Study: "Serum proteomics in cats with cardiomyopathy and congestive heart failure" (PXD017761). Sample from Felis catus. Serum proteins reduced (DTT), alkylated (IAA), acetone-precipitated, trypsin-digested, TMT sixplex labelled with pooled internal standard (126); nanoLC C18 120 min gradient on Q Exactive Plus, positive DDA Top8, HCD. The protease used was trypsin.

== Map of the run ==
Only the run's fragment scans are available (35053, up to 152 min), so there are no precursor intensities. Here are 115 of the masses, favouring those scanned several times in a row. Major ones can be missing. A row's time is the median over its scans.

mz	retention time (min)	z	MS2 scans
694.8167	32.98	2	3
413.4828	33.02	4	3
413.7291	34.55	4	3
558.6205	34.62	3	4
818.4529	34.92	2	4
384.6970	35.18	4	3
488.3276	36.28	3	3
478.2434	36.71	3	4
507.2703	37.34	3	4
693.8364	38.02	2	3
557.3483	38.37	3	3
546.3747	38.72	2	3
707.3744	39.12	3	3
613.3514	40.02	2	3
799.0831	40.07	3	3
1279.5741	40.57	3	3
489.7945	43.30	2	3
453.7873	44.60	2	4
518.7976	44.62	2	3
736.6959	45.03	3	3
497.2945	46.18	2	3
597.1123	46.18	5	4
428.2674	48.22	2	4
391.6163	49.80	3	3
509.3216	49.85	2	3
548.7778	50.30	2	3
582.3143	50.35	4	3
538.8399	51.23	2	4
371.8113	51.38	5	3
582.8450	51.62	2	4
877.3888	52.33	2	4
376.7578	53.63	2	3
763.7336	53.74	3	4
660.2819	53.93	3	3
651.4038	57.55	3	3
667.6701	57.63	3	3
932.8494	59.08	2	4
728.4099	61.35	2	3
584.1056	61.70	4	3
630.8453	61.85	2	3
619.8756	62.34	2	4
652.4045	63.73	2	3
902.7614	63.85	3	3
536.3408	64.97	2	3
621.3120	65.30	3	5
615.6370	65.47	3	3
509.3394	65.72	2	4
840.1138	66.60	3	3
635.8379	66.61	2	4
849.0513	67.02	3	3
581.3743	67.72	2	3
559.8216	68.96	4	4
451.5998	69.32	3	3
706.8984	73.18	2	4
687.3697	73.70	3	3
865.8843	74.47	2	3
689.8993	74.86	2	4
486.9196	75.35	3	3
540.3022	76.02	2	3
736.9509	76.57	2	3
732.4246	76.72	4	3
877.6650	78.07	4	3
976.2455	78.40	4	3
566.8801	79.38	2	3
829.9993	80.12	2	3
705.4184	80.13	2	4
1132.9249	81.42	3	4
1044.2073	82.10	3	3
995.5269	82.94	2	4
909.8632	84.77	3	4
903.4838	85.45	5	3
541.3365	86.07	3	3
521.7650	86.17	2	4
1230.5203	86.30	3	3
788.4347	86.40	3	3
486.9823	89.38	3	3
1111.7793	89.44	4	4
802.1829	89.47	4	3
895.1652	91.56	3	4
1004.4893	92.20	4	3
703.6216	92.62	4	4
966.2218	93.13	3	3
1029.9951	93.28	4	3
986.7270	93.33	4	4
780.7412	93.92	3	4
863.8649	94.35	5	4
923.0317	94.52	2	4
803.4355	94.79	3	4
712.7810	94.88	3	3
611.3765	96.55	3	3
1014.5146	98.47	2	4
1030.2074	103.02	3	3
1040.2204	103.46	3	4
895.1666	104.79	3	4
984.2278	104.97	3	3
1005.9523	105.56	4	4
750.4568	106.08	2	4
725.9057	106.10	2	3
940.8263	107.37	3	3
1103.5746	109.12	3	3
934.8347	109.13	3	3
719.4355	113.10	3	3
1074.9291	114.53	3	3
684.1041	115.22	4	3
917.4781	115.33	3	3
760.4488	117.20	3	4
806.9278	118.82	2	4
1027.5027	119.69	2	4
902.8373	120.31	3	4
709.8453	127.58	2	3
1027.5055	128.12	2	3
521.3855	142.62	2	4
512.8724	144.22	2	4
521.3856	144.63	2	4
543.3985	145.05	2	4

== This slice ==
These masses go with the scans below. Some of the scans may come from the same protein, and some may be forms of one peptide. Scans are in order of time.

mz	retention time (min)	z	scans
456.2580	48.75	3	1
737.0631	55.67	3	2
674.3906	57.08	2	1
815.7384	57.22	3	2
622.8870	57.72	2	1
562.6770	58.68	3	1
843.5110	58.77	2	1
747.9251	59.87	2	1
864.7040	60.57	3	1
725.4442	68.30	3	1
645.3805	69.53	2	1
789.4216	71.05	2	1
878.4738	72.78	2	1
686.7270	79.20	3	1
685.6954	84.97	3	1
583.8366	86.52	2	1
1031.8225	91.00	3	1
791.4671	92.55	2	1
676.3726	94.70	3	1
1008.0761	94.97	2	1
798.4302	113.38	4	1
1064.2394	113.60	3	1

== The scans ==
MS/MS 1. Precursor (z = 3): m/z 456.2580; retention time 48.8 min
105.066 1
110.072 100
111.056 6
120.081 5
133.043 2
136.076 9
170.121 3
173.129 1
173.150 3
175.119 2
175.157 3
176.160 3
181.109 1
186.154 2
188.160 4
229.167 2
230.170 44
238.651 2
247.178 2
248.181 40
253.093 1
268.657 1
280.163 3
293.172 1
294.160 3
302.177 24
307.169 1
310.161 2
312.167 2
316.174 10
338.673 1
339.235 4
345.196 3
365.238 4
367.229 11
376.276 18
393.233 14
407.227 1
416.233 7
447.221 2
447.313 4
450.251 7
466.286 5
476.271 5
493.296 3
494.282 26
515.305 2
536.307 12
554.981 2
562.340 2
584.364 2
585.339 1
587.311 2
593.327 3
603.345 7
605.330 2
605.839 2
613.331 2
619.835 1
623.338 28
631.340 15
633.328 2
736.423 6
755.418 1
Putative peptide: (+229.16)-YTHLSC(+57.02)K(+229.16) (firm)
Source protein: Acrosin (CFI, A0ABI7ZBP8)
Assignments: immonium H (110.072), cleaved tag (230.170), y3 (623.338), b2 (494.282), y1 (376.276), b3 (631.340), b1 (393.233), y2 (536.307), b3 2+ (316.174), immonium Y (136.076), b5 2+ (416.233), precursor-H2O 3+ (450.251), a3 (603.345), y4 (736.423), a2 (466.286), b2-H2O (476.271), a1 (365.238), immonium C(cam) (133.043), y3-H2O (605.330), b3-H2O (613.331), y2 2+ (268.657), b5-H2O 2+ (407.227), b3-H2O 2+ (307.169)

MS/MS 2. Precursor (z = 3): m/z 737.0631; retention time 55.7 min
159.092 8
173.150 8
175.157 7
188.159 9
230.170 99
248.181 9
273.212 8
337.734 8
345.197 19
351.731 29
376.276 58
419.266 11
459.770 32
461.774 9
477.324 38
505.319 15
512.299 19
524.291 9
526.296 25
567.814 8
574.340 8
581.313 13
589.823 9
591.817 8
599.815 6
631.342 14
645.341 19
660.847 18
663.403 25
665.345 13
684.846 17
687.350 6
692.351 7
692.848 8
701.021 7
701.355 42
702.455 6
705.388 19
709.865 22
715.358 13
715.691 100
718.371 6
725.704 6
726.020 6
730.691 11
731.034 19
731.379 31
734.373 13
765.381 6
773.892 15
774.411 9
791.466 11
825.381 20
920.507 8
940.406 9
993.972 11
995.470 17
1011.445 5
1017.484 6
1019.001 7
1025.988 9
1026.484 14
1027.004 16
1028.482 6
Putative peptide: (+229.16)-K(+229.16)DTDENQEQWTK(+229.16) (firm)
Source protein: Acrosin (CFI, A0ABI7ZBP8)
Assignments: cleaved tag (230.170), y1 (376.276), b8-NH3 2+ (701.355), y2 (477.324), b4 2+ (459.770), b2 2+ (351.731), y3 (663.403), b8 2+ (709.865), b7 2+ (645.341), b9 2+ (773.892), b6 2+ (581.313), y4 (791.466), b5 2+ (524.291), immonium W (159.092), y5 (920.507), b2 (702.455), b9-NH3 2+ (765.381)

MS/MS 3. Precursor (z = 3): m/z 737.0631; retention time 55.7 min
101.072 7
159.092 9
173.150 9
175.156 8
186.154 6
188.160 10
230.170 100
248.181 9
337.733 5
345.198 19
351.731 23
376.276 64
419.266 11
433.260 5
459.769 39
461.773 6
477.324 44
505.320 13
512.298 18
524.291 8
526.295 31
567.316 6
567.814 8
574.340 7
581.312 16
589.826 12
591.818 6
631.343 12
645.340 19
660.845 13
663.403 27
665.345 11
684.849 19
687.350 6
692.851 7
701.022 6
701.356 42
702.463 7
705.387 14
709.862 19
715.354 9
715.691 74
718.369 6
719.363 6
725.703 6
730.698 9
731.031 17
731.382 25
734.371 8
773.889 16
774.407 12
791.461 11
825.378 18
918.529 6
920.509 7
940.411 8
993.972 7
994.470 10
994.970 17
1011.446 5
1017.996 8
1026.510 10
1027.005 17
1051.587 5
The same precursor as scan 2 and at about the same time. Shared peaks include that scan's b7 2+, b8 2+, b9 2+, y1, y2, y3, y4 and y5.
Putative peptide: (+229.16)-K(+229.16)DTDENQEQWTK(+229.16) (firm)
Source protein: Acrosin (CFI, A0ABI7ZBP8)
Assignments: cleaved tag (230.170), y1 (376.276), y2 (477.324), b8-NH3 2+ (701.356), b4 2+ (459.769), y3 (663.403), precursor-NH3 3+ (731.382), b2 2+ (351.731), b8 2+ (709.862), b7 2+ (645.340), b9 2+ (773.889), b6 2+ (581.312), y4 (791.461), immonium W (159.092), b5 2+ (524.291), immonium Q (101.072), y5 (920.509), b4 (918.529)

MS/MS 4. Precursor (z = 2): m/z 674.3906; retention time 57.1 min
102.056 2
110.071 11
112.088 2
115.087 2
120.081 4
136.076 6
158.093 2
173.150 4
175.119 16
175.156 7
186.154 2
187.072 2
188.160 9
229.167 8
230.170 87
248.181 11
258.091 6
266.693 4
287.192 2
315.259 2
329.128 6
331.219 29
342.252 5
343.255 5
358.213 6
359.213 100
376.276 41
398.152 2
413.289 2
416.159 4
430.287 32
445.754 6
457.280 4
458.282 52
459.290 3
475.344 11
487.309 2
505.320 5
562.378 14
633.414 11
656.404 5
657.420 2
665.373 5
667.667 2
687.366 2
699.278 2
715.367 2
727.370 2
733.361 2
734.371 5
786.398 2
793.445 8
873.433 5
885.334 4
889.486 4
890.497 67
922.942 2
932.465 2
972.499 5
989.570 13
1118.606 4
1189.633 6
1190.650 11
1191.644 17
Putative peptide: (+229.16)-EVPC(+57.02)ASVK(+229.16) (firm)
Source protein: Complement component C7 (C7, A0ABI7YWA4)
Assignments: b1 (359.213), cleaved tag (230.170), y6 (890.497), b2 (458.282), y1 (376.276), a2 (430.287), a1 (331.219), y3 (562.378), y7 (989.570), y4 (633.414), y2 (475.344), y5 (793.445), PC(+57.02) internal (258.091), y6 2+ (445.754), PC(+57.02)A internal (329.128), b6 (873.433), b7 (972.499), PC(+57.02)AS internal (416.159), a4 (687.366), b5 (786.398), immonium E (102.056), b4 (715.367)

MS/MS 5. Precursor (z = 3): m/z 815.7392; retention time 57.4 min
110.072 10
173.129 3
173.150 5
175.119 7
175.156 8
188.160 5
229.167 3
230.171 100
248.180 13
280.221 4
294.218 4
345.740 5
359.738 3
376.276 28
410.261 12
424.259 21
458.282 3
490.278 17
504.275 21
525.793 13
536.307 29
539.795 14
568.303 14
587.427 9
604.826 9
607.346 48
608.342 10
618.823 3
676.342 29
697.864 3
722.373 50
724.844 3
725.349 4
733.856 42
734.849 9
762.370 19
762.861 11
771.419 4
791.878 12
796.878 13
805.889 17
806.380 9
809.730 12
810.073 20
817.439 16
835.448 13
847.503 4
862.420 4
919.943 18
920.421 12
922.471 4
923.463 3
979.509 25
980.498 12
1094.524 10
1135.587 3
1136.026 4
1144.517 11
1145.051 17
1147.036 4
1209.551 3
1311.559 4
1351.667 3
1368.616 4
Putative peptide: (+229.16)-K(+229.16)MEC(+57.02)AGTDDGSIDAC(+57.02)K(+229.16) (firm)
Source protein: Acrosin (CFI, A0ABI7ZBP8)
Assignments: cleaved tag (230.171), y4 (722.373), y3 (607.346), b9 2+ (733.856), y2 (536.307), b8 2+ (676.342), y1 (376.276), y7 (979.509), b4 2+ (504.275), b3 2+ (424.259), precursor-NH3 3+ (810.073), b10 2+ (762.370), b13 2+ (919.943), b11 2+ (805.889), y5-H2O (817.439), b6 2+ (568.303), b5 2+ (539.795), b11-H2O 2+ (796.878), y5 (835.448), precursor-H2O 3+ (809.730), y8 (1094.524), b1 (587.427), y6 (922.471), b12 2+ (862.420), b3 (847.503), b9-NH3 2+ (725.349), b1 2+ (294.218), b8 (1351.667), b7 2+ (618.823), b2 2+ (359.738), y9 (1209.551), b6 (1135.587), b9-H2O 2+ (724.844)

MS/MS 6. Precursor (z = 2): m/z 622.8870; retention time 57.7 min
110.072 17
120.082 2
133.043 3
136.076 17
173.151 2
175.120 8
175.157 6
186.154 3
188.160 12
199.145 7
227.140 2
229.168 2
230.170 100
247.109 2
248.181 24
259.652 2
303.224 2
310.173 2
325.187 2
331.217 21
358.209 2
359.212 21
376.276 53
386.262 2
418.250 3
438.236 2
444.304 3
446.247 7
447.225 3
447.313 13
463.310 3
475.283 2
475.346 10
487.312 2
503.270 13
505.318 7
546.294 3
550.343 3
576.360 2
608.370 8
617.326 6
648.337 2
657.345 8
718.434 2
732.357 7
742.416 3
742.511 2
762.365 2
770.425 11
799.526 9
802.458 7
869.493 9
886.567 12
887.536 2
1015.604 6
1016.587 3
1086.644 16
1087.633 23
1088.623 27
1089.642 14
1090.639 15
Putative peptide: (+229.16)-ESGPGLVK(+229.16) (firm)
Source protein: IgH variable region (A0A291NGZ3)
Assignments: cleaved tag (230.170), y1 (376.276), a1 (331.217), b1 (359.212), b3 (503.270), y7 (886.567), b6 (770.425), y2 (475.346), y6 (799.526), b7 (869.493), b5 (657.345), b2 (446.247), a2 (418.250), y5 (742.511), GPGL internal (325.187)

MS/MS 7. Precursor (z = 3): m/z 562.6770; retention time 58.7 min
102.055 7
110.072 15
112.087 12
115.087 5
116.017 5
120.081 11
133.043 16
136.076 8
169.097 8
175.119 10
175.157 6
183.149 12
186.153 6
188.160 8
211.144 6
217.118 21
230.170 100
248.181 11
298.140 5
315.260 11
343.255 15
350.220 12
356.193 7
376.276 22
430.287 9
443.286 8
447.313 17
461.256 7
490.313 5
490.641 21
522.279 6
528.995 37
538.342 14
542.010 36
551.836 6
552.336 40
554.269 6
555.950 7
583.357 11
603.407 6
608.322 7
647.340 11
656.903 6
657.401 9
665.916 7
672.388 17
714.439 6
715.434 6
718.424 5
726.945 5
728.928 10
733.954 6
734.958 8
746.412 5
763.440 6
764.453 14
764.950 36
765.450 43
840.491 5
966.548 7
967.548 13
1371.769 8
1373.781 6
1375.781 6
Putative peptide: (+229.16)-LSC(+57.02)GVK(+229.16)PIRPT (firm)
Source protein: Acrosin (CFI, A0ABI7ZBP8)
Assignments: cleaved tag (230.170), b6 2+ (552.336), y2 (217.118), y10 2+ (672.388), immonium C(cam) (133.043), b1 (343.255), immonium R-NH3 (112.087), y5 (583.357), a1 (315.260), b4 (647.340), b8 2+ (657.401), b2 (430.287), y3-NH3 (356.193), y1-H2O (102.055), b9-NH3 2+ (726.945), b5 (746.412)

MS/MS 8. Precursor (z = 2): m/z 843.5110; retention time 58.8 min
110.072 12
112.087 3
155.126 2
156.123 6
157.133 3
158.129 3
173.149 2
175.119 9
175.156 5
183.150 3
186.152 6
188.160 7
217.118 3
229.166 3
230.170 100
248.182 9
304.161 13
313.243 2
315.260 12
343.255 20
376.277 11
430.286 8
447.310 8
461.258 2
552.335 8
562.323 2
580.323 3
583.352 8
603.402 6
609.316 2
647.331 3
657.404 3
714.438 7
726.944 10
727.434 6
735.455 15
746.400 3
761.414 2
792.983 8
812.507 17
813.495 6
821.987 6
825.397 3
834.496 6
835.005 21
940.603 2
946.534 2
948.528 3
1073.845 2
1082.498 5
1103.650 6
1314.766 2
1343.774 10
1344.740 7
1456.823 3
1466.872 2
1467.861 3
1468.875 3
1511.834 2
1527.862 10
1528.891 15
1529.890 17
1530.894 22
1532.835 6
Same neutral mass as scan 7, at another charge and at about the same time. Recurring here: scan 7's b1, b2, b4, b5, b6 2+, b8 2+, y2 and y5.
Putative peptide: (+229.16)-LSC(+57.02)GVK(+229.16)PIRPT (firm)
Source protein: Acrosin (CFI, A0ABI7ZBP8)
Assignments: cleaved tag (230.170), precursor-NH3 2+ (835.005), b1 (343.255), b9 2+ (735.455), a1 (315.260), b9-NH3 2+ (726.944), y10 (1343.774), b6 2+ (552.335), y5 (583.352), b2 (430.286), b6 (1103.650), precursor-H2O 2+ (834.496), b5 (746.400), b8 2+ (657.404), y2 (217.118), b4 (647.331), immonium R-NH3 (112.087), y6 (940.603), a3 (562.323)

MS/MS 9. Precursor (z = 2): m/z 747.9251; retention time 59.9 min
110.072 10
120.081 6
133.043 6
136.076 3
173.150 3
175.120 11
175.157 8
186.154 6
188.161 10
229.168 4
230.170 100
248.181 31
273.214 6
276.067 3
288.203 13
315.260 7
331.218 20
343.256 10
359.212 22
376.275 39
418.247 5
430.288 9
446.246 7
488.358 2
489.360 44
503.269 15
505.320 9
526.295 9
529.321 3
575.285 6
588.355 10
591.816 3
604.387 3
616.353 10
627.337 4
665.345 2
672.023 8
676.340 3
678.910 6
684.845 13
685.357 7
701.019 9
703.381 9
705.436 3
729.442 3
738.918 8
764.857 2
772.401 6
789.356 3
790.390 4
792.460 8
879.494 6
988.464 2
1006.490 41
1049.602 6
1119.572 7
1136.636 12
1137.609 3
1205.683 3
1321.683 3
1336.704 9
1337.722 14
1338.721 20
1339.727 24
Putative peptide: (+229.16)-ESGLSSTDIK(+229.16) (firm)
Source protein: Complement component C7 (C7, A0ABI7YWA4)
Assignments: cleaved tag (230.170), y2 (489.360), b8 (1006.490), y1 (376.275), b1 (359.212), a1 (331.218), b3 (503.269), y9 (1136.636), b4 (616.353), a4 (588.355), b5 (703.381), precursor-H2O 2+ (738.918), y5 (792.460), b9 (1119.572), b2 (446.246), y6 (879.494), b6-H2O (772.401), y8 (1049.602), a2 (418.247), y3 (604.387), y4 (705.436)

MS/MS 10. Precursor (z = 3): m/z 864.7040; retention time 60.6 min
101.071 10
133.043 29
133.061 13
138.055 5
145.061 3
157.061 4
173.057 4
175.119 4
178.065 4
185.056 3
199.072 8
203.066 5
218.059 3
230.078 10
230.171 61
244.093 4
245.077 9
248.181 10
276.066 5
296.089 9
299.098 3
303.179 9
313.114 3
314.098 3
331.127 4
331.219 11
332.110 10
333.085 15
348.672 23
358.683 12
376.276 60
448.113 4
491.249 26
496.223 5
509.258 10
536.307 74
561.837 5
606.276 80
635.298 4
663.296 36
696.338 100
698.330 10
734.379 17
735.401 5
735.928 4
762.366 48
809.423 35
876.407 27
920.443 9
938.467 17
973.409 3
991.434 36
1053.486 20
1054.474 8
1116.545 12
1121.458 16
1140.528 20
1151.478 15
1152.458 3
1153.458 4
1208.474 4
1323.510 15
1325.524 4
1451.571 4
Putative peptide: (+229.16)-TC(+57.02)N(+0.98)GVNDC(+57.02)GDQSDELC(+57.02)C(+57.02)K(+229.16) with an M+1 precursor (good)
Source protein: Acrosin (CFI, A0ABI7ZBP8)
Assignments: y3 (696.338), b3 (606.276), y2 (536.307), cleaved tag (230.171), y1 (376.276), b5 (762.366), b4 (663.296), b7 (991.434), y4 (809.423), immonium C(cam) (133.043), b6 (876.407), b2 (491.249), y3 2+ (348.672), y6 (1053.486), y7 (1140.528), y5 (938.467), b8 (1151.478), C(+57.02)N(+0.98)G internal (333.085), b10 (1323.510), b1 (331.219), immonium Q (101.071), ND internal (230.078), SDE internal (332.110), y5-H2O (920.443), DE internal (245.077), C(+57.02)N(+0.98) internal (276.066), SD internal (203.066), DQ internal (244.093), b9 (1208.474), DQS internal (331.127), a4 (635.298), N(+0.98)G internal (173.057), DC(+57.02)GD internal (448.113), b11 (1451.571), SDE-H2O internal (314.098), N(+0.98)G-CO internal (145.061), SD-H2O internal (185.056), DQS-H2O internal (313.114), C(+57.02)G internal (218.059)

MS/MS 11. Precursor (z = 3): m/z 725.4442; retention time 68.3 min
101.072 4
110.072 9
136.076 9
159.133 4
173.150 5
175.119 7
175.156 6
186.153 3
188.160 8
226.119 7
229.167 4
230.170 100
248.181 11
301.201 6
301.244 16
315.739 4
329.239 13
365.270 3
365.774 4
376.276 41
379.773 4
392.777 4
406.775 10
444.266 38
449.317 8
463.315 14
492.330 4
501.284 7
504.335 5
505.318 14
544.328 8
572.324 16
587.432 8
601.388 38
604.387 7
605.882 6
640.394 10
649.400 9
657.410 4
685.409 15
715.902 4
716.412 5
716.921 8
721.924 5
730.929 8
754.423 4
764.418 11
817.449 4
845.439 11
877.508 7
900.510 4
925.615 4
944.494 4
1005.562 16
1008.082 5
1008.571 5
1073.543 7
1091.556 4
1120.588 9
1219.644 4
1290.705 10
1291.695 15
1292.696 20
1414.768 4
Putative peptide: (+229.16)-K(+229.16)PQLPSTSYIPQK(+229.16) (firm)
Source protein: Acrosin (CFI, A0ABI7ZBP8)
Assignments: cleaved tag (230.170), y1 (376.276), y3 (601.388), b4 2+ (463.315), b8-H2O 2+ (640.394), b3 2+ (406.775), immonium Y (136.076), b8 2+ (649.400), b9 2+ (730.929), b1 (587.432), y3 2+ (301.201), b7 2+ (605.882), b9-H2O 2+ (721.924), y2 (504.335), immonium Q (101.072), b4 (925.615)

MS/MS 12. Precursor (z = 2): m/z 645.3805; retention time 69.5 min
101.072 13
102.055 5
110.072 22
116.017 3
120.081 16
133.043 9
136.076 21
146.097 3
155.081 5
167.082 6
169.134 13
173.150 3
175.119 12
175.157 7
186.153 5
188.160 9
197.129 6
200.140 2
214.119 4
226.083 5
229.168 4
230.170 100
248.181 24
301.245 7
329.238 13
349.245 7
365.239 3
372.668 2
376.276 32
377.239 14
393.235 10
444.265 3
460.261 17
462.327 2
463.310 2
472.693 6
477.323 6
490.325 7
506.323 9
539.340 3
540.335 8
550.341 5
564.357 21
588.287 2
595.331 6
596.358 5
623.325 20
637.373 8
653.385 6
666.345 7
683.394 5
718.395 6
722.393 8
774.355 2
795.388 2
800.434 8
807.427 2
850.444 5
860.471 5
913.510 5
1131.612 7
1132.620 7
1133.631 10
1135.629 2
Putative peptide: (+229.16)-FLYSSSK(+229.16) (firm)
Source protein: Complement component C7 (C7, A0ABI7YWA4)
Assignments: cleaved tag (230.170), y1 (376.276), immonium Y (136.076), immonium F (120.081), b1 (377.239), y5 (800.434), y4 (637.373), b2 (490.325), a1 (349.245), b3 (653.385), y6 (913.510), y3 (550.341), a2 (462.327), y2 (463.310)

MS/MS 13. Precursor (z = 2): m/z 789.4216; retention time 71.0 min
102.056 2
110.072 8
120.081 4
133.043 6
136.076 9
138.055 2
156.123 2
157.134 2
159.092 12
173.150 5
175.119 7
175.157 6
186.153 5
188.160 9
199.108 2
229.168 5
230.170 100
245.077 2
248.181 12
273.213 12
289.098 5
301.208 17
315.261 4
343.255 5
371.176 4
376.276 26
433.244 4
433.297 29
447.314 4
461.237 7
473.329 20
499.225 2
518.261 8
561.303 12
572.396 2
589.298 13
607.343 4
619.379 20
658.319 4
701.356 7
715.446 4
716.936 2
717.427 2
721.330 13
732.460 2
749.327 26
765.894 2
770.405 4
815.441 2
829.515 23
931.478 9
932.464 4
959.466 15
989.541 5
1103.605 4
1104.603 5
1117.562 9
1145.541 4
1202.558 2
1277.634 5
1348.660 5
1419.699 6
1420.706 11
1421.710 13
Putative peptide: (+229.16)-AC(+57.02)GAC(+57.02)PLWGK(+229.16) (firm)
Source protein: Complement component C7 (C7, A0ABI7YWA4)
Assignments: cleaved tag (230.170), y2 (433.297), y1 (376.276), b5 (749.327), y5 (829.515), y3 (619.379), b1 (301.208), b7 (959.466), b4 (589.298), a5 (721.330), immonium W (159.092), a4 (561.303), a1 (273.213), b3 (518.261), b2 (461.237), immonium C(cam) (133.043), y9 (1277.634), y6 (989.541), C(+57.02)GA internal (289.098), b8 (1145.541), C(+57.02)PL internal (371.176), a2 (433.244), b9 (1202.558), y4 (732.460)

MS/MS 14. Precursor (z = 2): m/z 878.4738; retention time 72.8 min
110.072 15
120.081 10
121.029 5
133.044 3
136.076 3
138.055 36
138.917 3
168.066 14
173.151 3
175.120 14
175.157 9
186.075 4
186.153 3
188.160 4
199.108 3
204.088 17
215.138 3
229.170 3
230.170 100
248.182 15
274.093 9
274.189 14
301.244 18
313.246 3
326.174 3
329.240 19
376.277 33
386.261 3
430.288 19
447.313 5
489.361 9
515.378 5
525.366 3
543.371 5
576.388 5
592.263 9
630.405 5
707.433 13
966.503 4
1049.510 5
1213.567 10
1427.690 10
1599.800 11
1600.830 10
Putative peptide: (+229.16)-VTISC(+57.02)SGDMSLK(+229.16) (firm)
Source protein: Complement component C7 (C7, A0ABI7YWA4)
Assignments: cleaved tag (230.170), y1 (376.277), b1 (329.240), b2 (430.288), a1 (301.244), y4 (707.433), y11 (1427.690), y9 (1213.567), y2 (489.361), b4 (630.405), b3 (543.371), b8 (1049.510), a3 (515.378), y3 (576.388), y7 (966.503), b3-H2O (525.366), immonium C(cam) (133.044)

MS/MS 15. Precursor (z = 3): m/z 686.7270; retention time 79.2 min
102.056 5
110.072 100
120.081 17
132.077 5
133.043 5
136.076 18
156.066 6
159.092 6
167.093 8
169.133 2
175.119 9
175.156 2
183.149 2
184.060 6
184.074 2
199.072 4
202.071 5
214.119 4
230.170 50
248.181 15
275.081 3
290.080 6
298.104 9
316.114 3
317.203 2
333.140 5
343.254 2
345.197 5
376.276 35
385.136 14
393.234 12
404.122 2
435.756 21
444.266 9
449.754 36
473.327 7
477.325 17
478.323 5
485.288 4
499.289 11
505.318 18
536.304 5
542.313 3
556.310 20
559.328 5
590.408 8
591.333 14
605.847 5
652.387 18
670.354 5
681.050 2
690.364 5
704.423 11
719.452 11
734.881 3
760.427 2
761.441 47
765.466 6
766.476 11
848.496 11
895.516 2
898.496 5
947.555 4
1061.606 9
Putative peptide: (+229.16)-DVFLGHVNVEEITK(+229.16) (firm)
Source protein: complement subcomponent C1r (C1R, A0ABI7YST5)
Assignments: immonium H (110.072), cleaved tag (230.170), b5 (761.441), b6 2+ (449.754), y1 (376.276), b8 2+ (556.310), y2 (477.325), immonium F (120.081), b3 (591.333), y5 (848.496), b4 (704.423), y4 (719.452), b7 2+ (499.289), y7 (1061.606), b2 (444.266), y3 (590.408), b1 (345.197), immonium E (102.056), b6 (898.496), b9 2+ (605.847), VN internal (214.119), y6 (947.555), b11 2+ (734.881), a1 (317.203), precursor-NH3 3+ (681.050)

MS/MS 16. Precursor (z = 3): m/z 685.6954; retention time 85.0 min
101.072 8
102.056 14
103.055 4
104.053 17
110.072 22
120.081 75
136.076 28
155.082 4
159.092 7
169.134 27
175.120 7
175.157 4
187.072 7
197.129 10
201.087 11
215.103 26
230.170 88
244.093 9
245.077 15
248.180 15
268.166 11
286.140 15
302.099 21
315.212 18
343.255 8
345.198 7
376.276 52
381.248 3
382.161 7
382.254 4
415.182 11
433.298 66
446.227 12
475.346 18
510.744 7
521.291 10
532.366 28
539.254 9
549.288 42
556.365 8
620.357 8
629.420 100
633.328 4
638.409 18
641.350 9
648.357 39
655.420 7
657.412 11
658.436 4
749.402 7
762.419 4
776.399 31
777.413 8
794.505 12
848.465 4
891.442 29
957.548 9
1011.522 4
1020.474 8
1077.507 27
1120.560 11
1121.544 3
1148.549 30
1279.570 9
Putative peptide: (+229.16)-DGFVQDEGAMFPVGK(+229.16) (firm)
Source protein: Complement component C7 (C7, A0ABI7YWA4)
Assignments: y4 (629.420), cleaved tag (230.170), immonium F (120.081), y2 (433.298), y1 (376.276), b3 (549.288), b4 (648.357), b9 (1148.549), b6 (891.442), y3 (532.366), PV-CO internal (169.134), b8 (1077.507), DEG internal (302.099), y4 2+ (315.212), immonium M (104.053), DE internal (245.077), immonium E (102.056), PV internal (197.129), a3 (521.291), QD internal (244.093), immonium Q (101.072), b1 (345.198), EG internal (187.072)

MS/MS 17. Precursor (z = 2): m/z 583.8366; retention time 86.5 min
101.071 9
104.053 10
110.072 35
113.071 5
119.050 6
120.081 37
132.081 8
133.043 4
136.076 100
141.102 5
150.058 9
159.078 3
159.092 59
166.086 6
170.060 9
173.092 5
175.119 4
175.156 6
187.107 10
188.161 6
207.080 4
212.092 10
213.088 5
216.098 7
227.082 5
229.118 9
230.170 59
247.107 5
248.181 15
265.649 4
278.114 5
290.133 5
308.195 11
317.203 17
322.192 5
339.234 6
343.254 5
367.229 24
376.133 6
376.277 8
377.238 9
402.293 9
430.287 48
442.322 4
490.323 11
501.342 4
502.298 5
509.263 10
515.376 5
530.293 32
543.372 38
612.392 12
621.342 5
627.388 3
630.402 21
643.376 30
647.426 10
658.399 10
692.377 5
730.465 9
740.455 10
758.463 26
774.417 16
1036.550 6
Putative peptide: (+229.16)-SLISQYNI (good)
Source protein: Acrosin (CFI, A0ABI7ZBP8)
Assignments: immonium Y (136.076), cleaved tag (230.170), b2 (430.287), b3 (543.372), b5 (758.463), b4 (630.402), b1 (317.203), b4-H2O (612.392), b5-H2O (740.455), a2 (402.293), immonium Q (101.071), y2-NH3 (229.118), a5 (730.465), a3 (515.376)

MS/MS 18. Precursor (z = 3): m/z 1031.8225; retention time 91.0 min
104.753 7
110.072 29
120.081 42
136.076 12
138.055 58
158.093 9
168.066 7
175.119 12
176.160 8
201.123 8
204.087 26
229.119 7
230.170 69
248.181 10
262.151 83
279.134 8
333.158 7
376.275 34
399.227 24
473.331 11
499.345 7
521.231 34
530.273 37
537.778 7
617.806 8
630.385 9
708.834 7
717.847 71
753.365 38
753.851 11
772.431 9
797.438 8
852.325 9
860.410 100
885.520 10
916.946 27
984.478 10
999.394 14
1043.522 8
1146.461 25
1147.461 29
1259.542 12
Putative peptide: (+229.16)-QRPADFDSSSNAVDLLFFTDDSGDSR with an M+2 precursor (good)
Source protein: complement subcomponent C1r (C1R, A0ABI7YST5)
Assignments: b14 2+ (860.410), y2 (262.151), b11 2+ (717.847), cleaved tag (230.170), immonium F (120.081), b12 2+ (753.365), b7 2+ (530.273), y5 (521.231), y10 isotope (1147.461), b15 2+ (916.946), y10 (1146.461), b5 2+ (399.227), y9 (999.394), y11 (1259.542), y1 (175.119), y1-NH3 (158.093), y8 (852.325), DL-CO internal (201.123), b5 (797.438), b11-H2O 2+ (708.834), DL internal (229.119)

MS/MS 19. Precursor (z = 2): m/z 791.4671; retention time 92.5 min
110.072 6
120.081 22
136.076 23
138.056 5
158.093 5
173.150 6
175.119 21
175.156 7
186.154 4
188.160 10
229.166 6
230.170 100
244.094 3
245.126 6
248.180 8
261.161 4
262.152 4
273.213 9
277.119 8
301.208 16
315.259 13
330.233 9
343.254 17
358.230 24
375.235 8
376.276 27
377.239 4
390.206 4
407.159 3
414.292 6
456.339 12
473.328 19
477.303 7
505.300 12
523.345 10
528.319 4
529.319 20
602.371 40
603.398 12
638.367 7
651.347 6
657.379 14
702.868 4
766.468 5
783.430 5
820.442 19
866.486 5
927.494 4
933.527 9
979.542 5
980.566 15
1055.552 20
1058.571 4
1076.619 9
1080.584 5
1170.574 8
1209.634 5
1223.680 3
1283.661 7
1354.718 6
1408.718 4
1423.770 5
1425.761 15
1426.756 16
Putative peptide: (+229.16)-ILFYVDPEK(+229.16) (firm)
Source protein: Complement component C7 (C7, A0ABI7YWA4)
Assignments: cleaved tag (230.170), y3 (602.371), y1 (376.276), immonium Y (136.076), immonium F (120.081), b1 (343.254), b6 (980.566), a1 (315.259), b2 (456.339), b4 (766.468)
Likely interfering peptide: (+229.16)-AIDQYIFELSR [z=2] - y1 (175.119), y2 (262.152), y3 (375.235), b2 (414.292), b3 (529.319), y5 (651.347), b4 (657.379), b5 (820.442), y7 (927.494), b6 (933.527), y8 (1055.552), y9 (1170.574), b8 (1209.634), y10 (1283.661)

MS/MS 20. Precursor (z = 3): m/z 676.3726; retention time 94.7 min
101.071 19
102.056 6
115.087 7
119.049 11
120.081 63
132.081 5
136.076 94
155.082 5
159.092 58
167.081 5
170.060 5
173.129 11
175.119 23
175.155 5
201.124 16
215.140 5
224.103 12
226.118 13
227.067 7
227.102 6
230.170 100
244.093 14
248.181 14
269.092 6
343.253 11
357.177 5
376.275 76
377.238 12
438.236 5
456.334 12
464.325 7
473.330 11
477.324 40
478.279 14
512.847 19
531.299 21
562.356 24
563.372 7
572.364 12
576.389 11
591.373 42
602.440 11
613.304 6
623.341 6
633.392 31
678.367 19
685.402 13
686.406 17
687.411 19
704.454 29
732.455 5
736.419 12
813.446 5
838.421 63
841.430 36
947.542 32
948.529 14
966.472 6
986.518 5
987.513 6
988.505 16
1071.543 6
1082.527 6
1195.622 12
Putative peptide: (+229.16)-FTIIQDLQPQYQFR with an M+1 precursor (firm)
Source protein: complement subcomponent C1r (C1R, A0ABI7YST5)
Assignments: cleaved tag (230.170), immonium Y (136.076), y6 (838.421), immonium F (120.081), b3 (591.373), b6 (947.542), b4 (704.454), y1 (175.119), immonium Q (101.071), b2 (478.279), b1 (377.238), a3 (563.372), y7 (966.472), y4 (613.304), IQD internal (357.177)

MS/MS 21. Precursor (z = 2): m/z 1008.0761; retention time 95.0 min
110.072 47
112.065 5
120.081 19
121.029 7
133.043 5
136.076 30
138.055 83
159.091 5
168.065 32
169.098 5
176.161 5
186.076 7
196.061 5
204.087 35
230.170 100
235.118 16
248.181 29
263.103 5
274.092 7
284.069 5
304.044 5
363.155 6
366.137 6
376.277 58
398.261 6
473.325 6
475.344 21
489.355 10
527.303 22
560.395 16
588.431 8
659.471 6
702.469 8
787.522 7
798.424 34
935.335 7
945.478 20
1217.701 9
Putative peptide: (+229.16)-PAEVGDFPWQVAIK(+229.16) (firm)
Source protein: Acrosin (CFI, A0ABI7ZBP8)
Assignments: cleaved tag (230.170), y1 (376.277), b6 (798.424), b3 (527.303), b7 (945.478), immonium F (120.081), y3 (560.395), y2 (489.355), y8 (1217.701), y5 (787.522), b2 (398.261), y4 (659.471), immonium W (159.091)

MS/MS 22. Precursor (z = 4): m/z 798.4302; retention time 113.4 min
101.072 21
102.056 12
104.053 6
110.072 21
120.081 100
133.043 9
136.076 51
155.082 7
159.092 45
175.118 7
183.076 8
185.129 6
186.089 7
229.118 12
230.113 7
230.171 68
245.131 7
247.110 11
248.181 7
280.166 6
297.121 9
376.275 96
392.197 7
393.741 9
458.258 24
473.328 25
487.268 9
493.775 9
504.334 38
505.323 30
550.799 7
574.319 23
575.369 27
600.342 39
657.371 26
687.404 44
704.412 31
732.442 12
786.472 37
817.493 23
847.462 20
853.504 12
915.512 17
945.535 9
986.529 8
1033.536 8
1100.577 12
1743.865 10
Putative peptide: (+229.16)-AWSIVEANVAC(+57.02)LELGFQQGALEAQK(+229.16) (good)
Source protein: Acrosin (CFI, A0ABI7ZBP8)
Assignments: immonium F (120.081), y1 (376.275), cleaved tag (230.171), immonium W (159.092), b4 (687.404), y2 (504.334), b5 (786.472), y4 (704.412), y3 (575.369), y5 (817.493), b3 (574.319), immonium Q (101.072), b6 (915.512), VE internal (229.118), immonium E (102.056), immonium C(cam) (133.043), AN internal (186.089), AL internal (185.129)

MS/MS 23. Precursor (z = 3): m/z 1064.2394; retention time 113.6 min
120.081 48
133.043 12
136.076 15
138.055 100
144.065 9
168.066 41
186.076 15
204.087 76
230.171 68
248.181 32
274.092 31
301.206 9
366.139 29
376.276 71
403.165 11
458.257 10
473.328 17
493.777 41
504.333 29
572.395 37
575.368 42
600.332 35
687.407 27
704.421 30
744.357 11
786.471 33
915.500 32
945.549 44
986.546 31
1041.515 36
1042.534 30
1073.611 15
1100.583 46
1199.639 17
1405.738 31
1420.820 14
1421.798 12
The same neutral mass as scan 22, in a different charge state and at about the same time. The peaks in common include scan 22's b4, b5, b6, y1, y2, y3 and y4.
Putative peptide: (+229.16)-AWSIVEANVAC(+57.02)LELGFQQGALEAQK(+229.16) (firm)
Source protein: Acrosin (CFI, A0ABI7ZBP8)
Assignments: y1 (376.276), cleaved tag (230.171), immonium F (120.081), b8 (1100.583), y7 (945.549), y3 (575.368), b5 (786.471), b6 (915.500), b7 (986.546), y11 (1405.738), y4 (704.421), y2 (504.333), b4 (687.407), b9 (1199.639), y8 (1073.611), immonium C(cam) (133.043), C(+57.02)LE internal (403.165), b1 (301.206)

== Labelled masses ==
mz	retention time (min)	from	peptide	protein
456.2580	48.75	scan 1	(+229.16)-YTHLSC(+57.02)K(+229.16)	CFI
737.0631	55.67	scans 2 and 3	(+229.16)-K(+229.16)DTDENQEQWTK(+229.16)	CFI
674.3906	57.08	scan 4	(+229.16)-EVPC(+57.02)ASVK(+229.16)	Complement component C7 (A0ABI7YWA4)
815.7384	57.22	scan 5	(+229.16)-K(+229.16)MEC(+57.02)AGTDDGSIDAC(+57.02)K(+229.16)	CFI
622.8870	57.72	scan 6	(+229.16)-ESGPGLVK(+229.16)	IgH variable region (A0A291NGZ3)
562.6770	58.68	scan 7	(+229.16)-LSC(+57.02)GVK(+229.16)PIRPT	CFI
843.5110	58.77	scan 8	(+229.16)-LSC(+57.02)GVK(+229.16)PIRPT	CFI
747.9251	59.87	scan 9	(+229.16)-ESGLSSTDIK(+229.16)	Complement component C7 (A0ABI7YWA4)
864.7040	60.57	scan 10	(+229.16)-TC(+57.02)N(+0.98)GVNDC(+57.02)GDQSDELC(+57.02)C(+57.02)K(+229.16) with an M+1 precursor	CFI
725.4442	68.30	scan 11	(+229.16)-K(+229.16)PQLPSTSYIPQK(+229.16)	CFI
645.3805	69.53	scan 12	(+229.16)-FLYSSSK(+229.16)	Complement component C7 (A0ABI7YWA4)
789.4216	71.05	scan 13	(+229.16)-AC(+57.02)GAC(+57.02)PLWGK(+229.16)	Complement component C7 (A0ABI7YWA4)
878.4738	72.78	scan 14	(+229.16)-VTISC(+57.02)SGDMSLK(+229.16)	Complement component C7 (A0ABI7YWA4)
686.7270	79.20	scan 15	(+229.16)-DVFLGHVNVEEITK(+229.16)	C1R
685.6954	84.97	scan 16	(+229.16)-DGFVQDEGAMFPVGK(+229.16)	Complement component C7 (A0ABI7YWA4)
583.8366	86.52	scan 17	(+229.16)-SLISQYNI	CFI
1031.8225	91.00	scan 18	(+229.16)-QRPADFDSSSNAVDLLFFTDDSGDSR with an M+2 precursor	C1R
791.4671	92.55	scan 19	(+229.16)-ILFYVDPEK(+229.16)	Complement component C7 (A0ABI7YWA4)
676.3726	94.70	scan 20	(+229.16)-FTIIQDLQPQYQFR with an M+1 precursor	C1R
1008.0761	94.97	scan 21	(+229.16)-PAEVGDFPWQVAIK(+229.16)	CFI
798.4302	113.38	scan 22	(+229.16)-AWSIVEANVAC(+57.02)LELGFQQGALEAQK(+229.16)	CFI
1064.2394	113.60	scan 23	(+229.16)-AWSIVEANVAC(+57.02)LELGFQQGALEAQK(+229.16)	CFI

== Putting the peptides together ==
- Scans 1, 2, 3, 5, 7, 8, 10, 11, 17, 21, 22 and 23: 9 peptides of Acrosin (CFI, A0ABI7ZBP8). These scans cover residues 19-43, 55-61, 161-185, 259-276, 361-371, 381-394, 587-602 and 656-663 of its 663 residues.
- Scans 4, 9, 12, 13, 14, 16 and 19: 7 peptides of Complement component C7 (C7, A0ABI7YWA4). These scans cover residues 336-344, 347-356, 365-371, 451-458, 629-643, 705-716 and 822-831 of its 893 residues.
- Scans 15, 18 and 20: 3 peptides of complement subcomponent C1r (C1R, A0ABI7YST5). These scans cover residues 317-342, 364-377 and 564-577 of its 754 residues.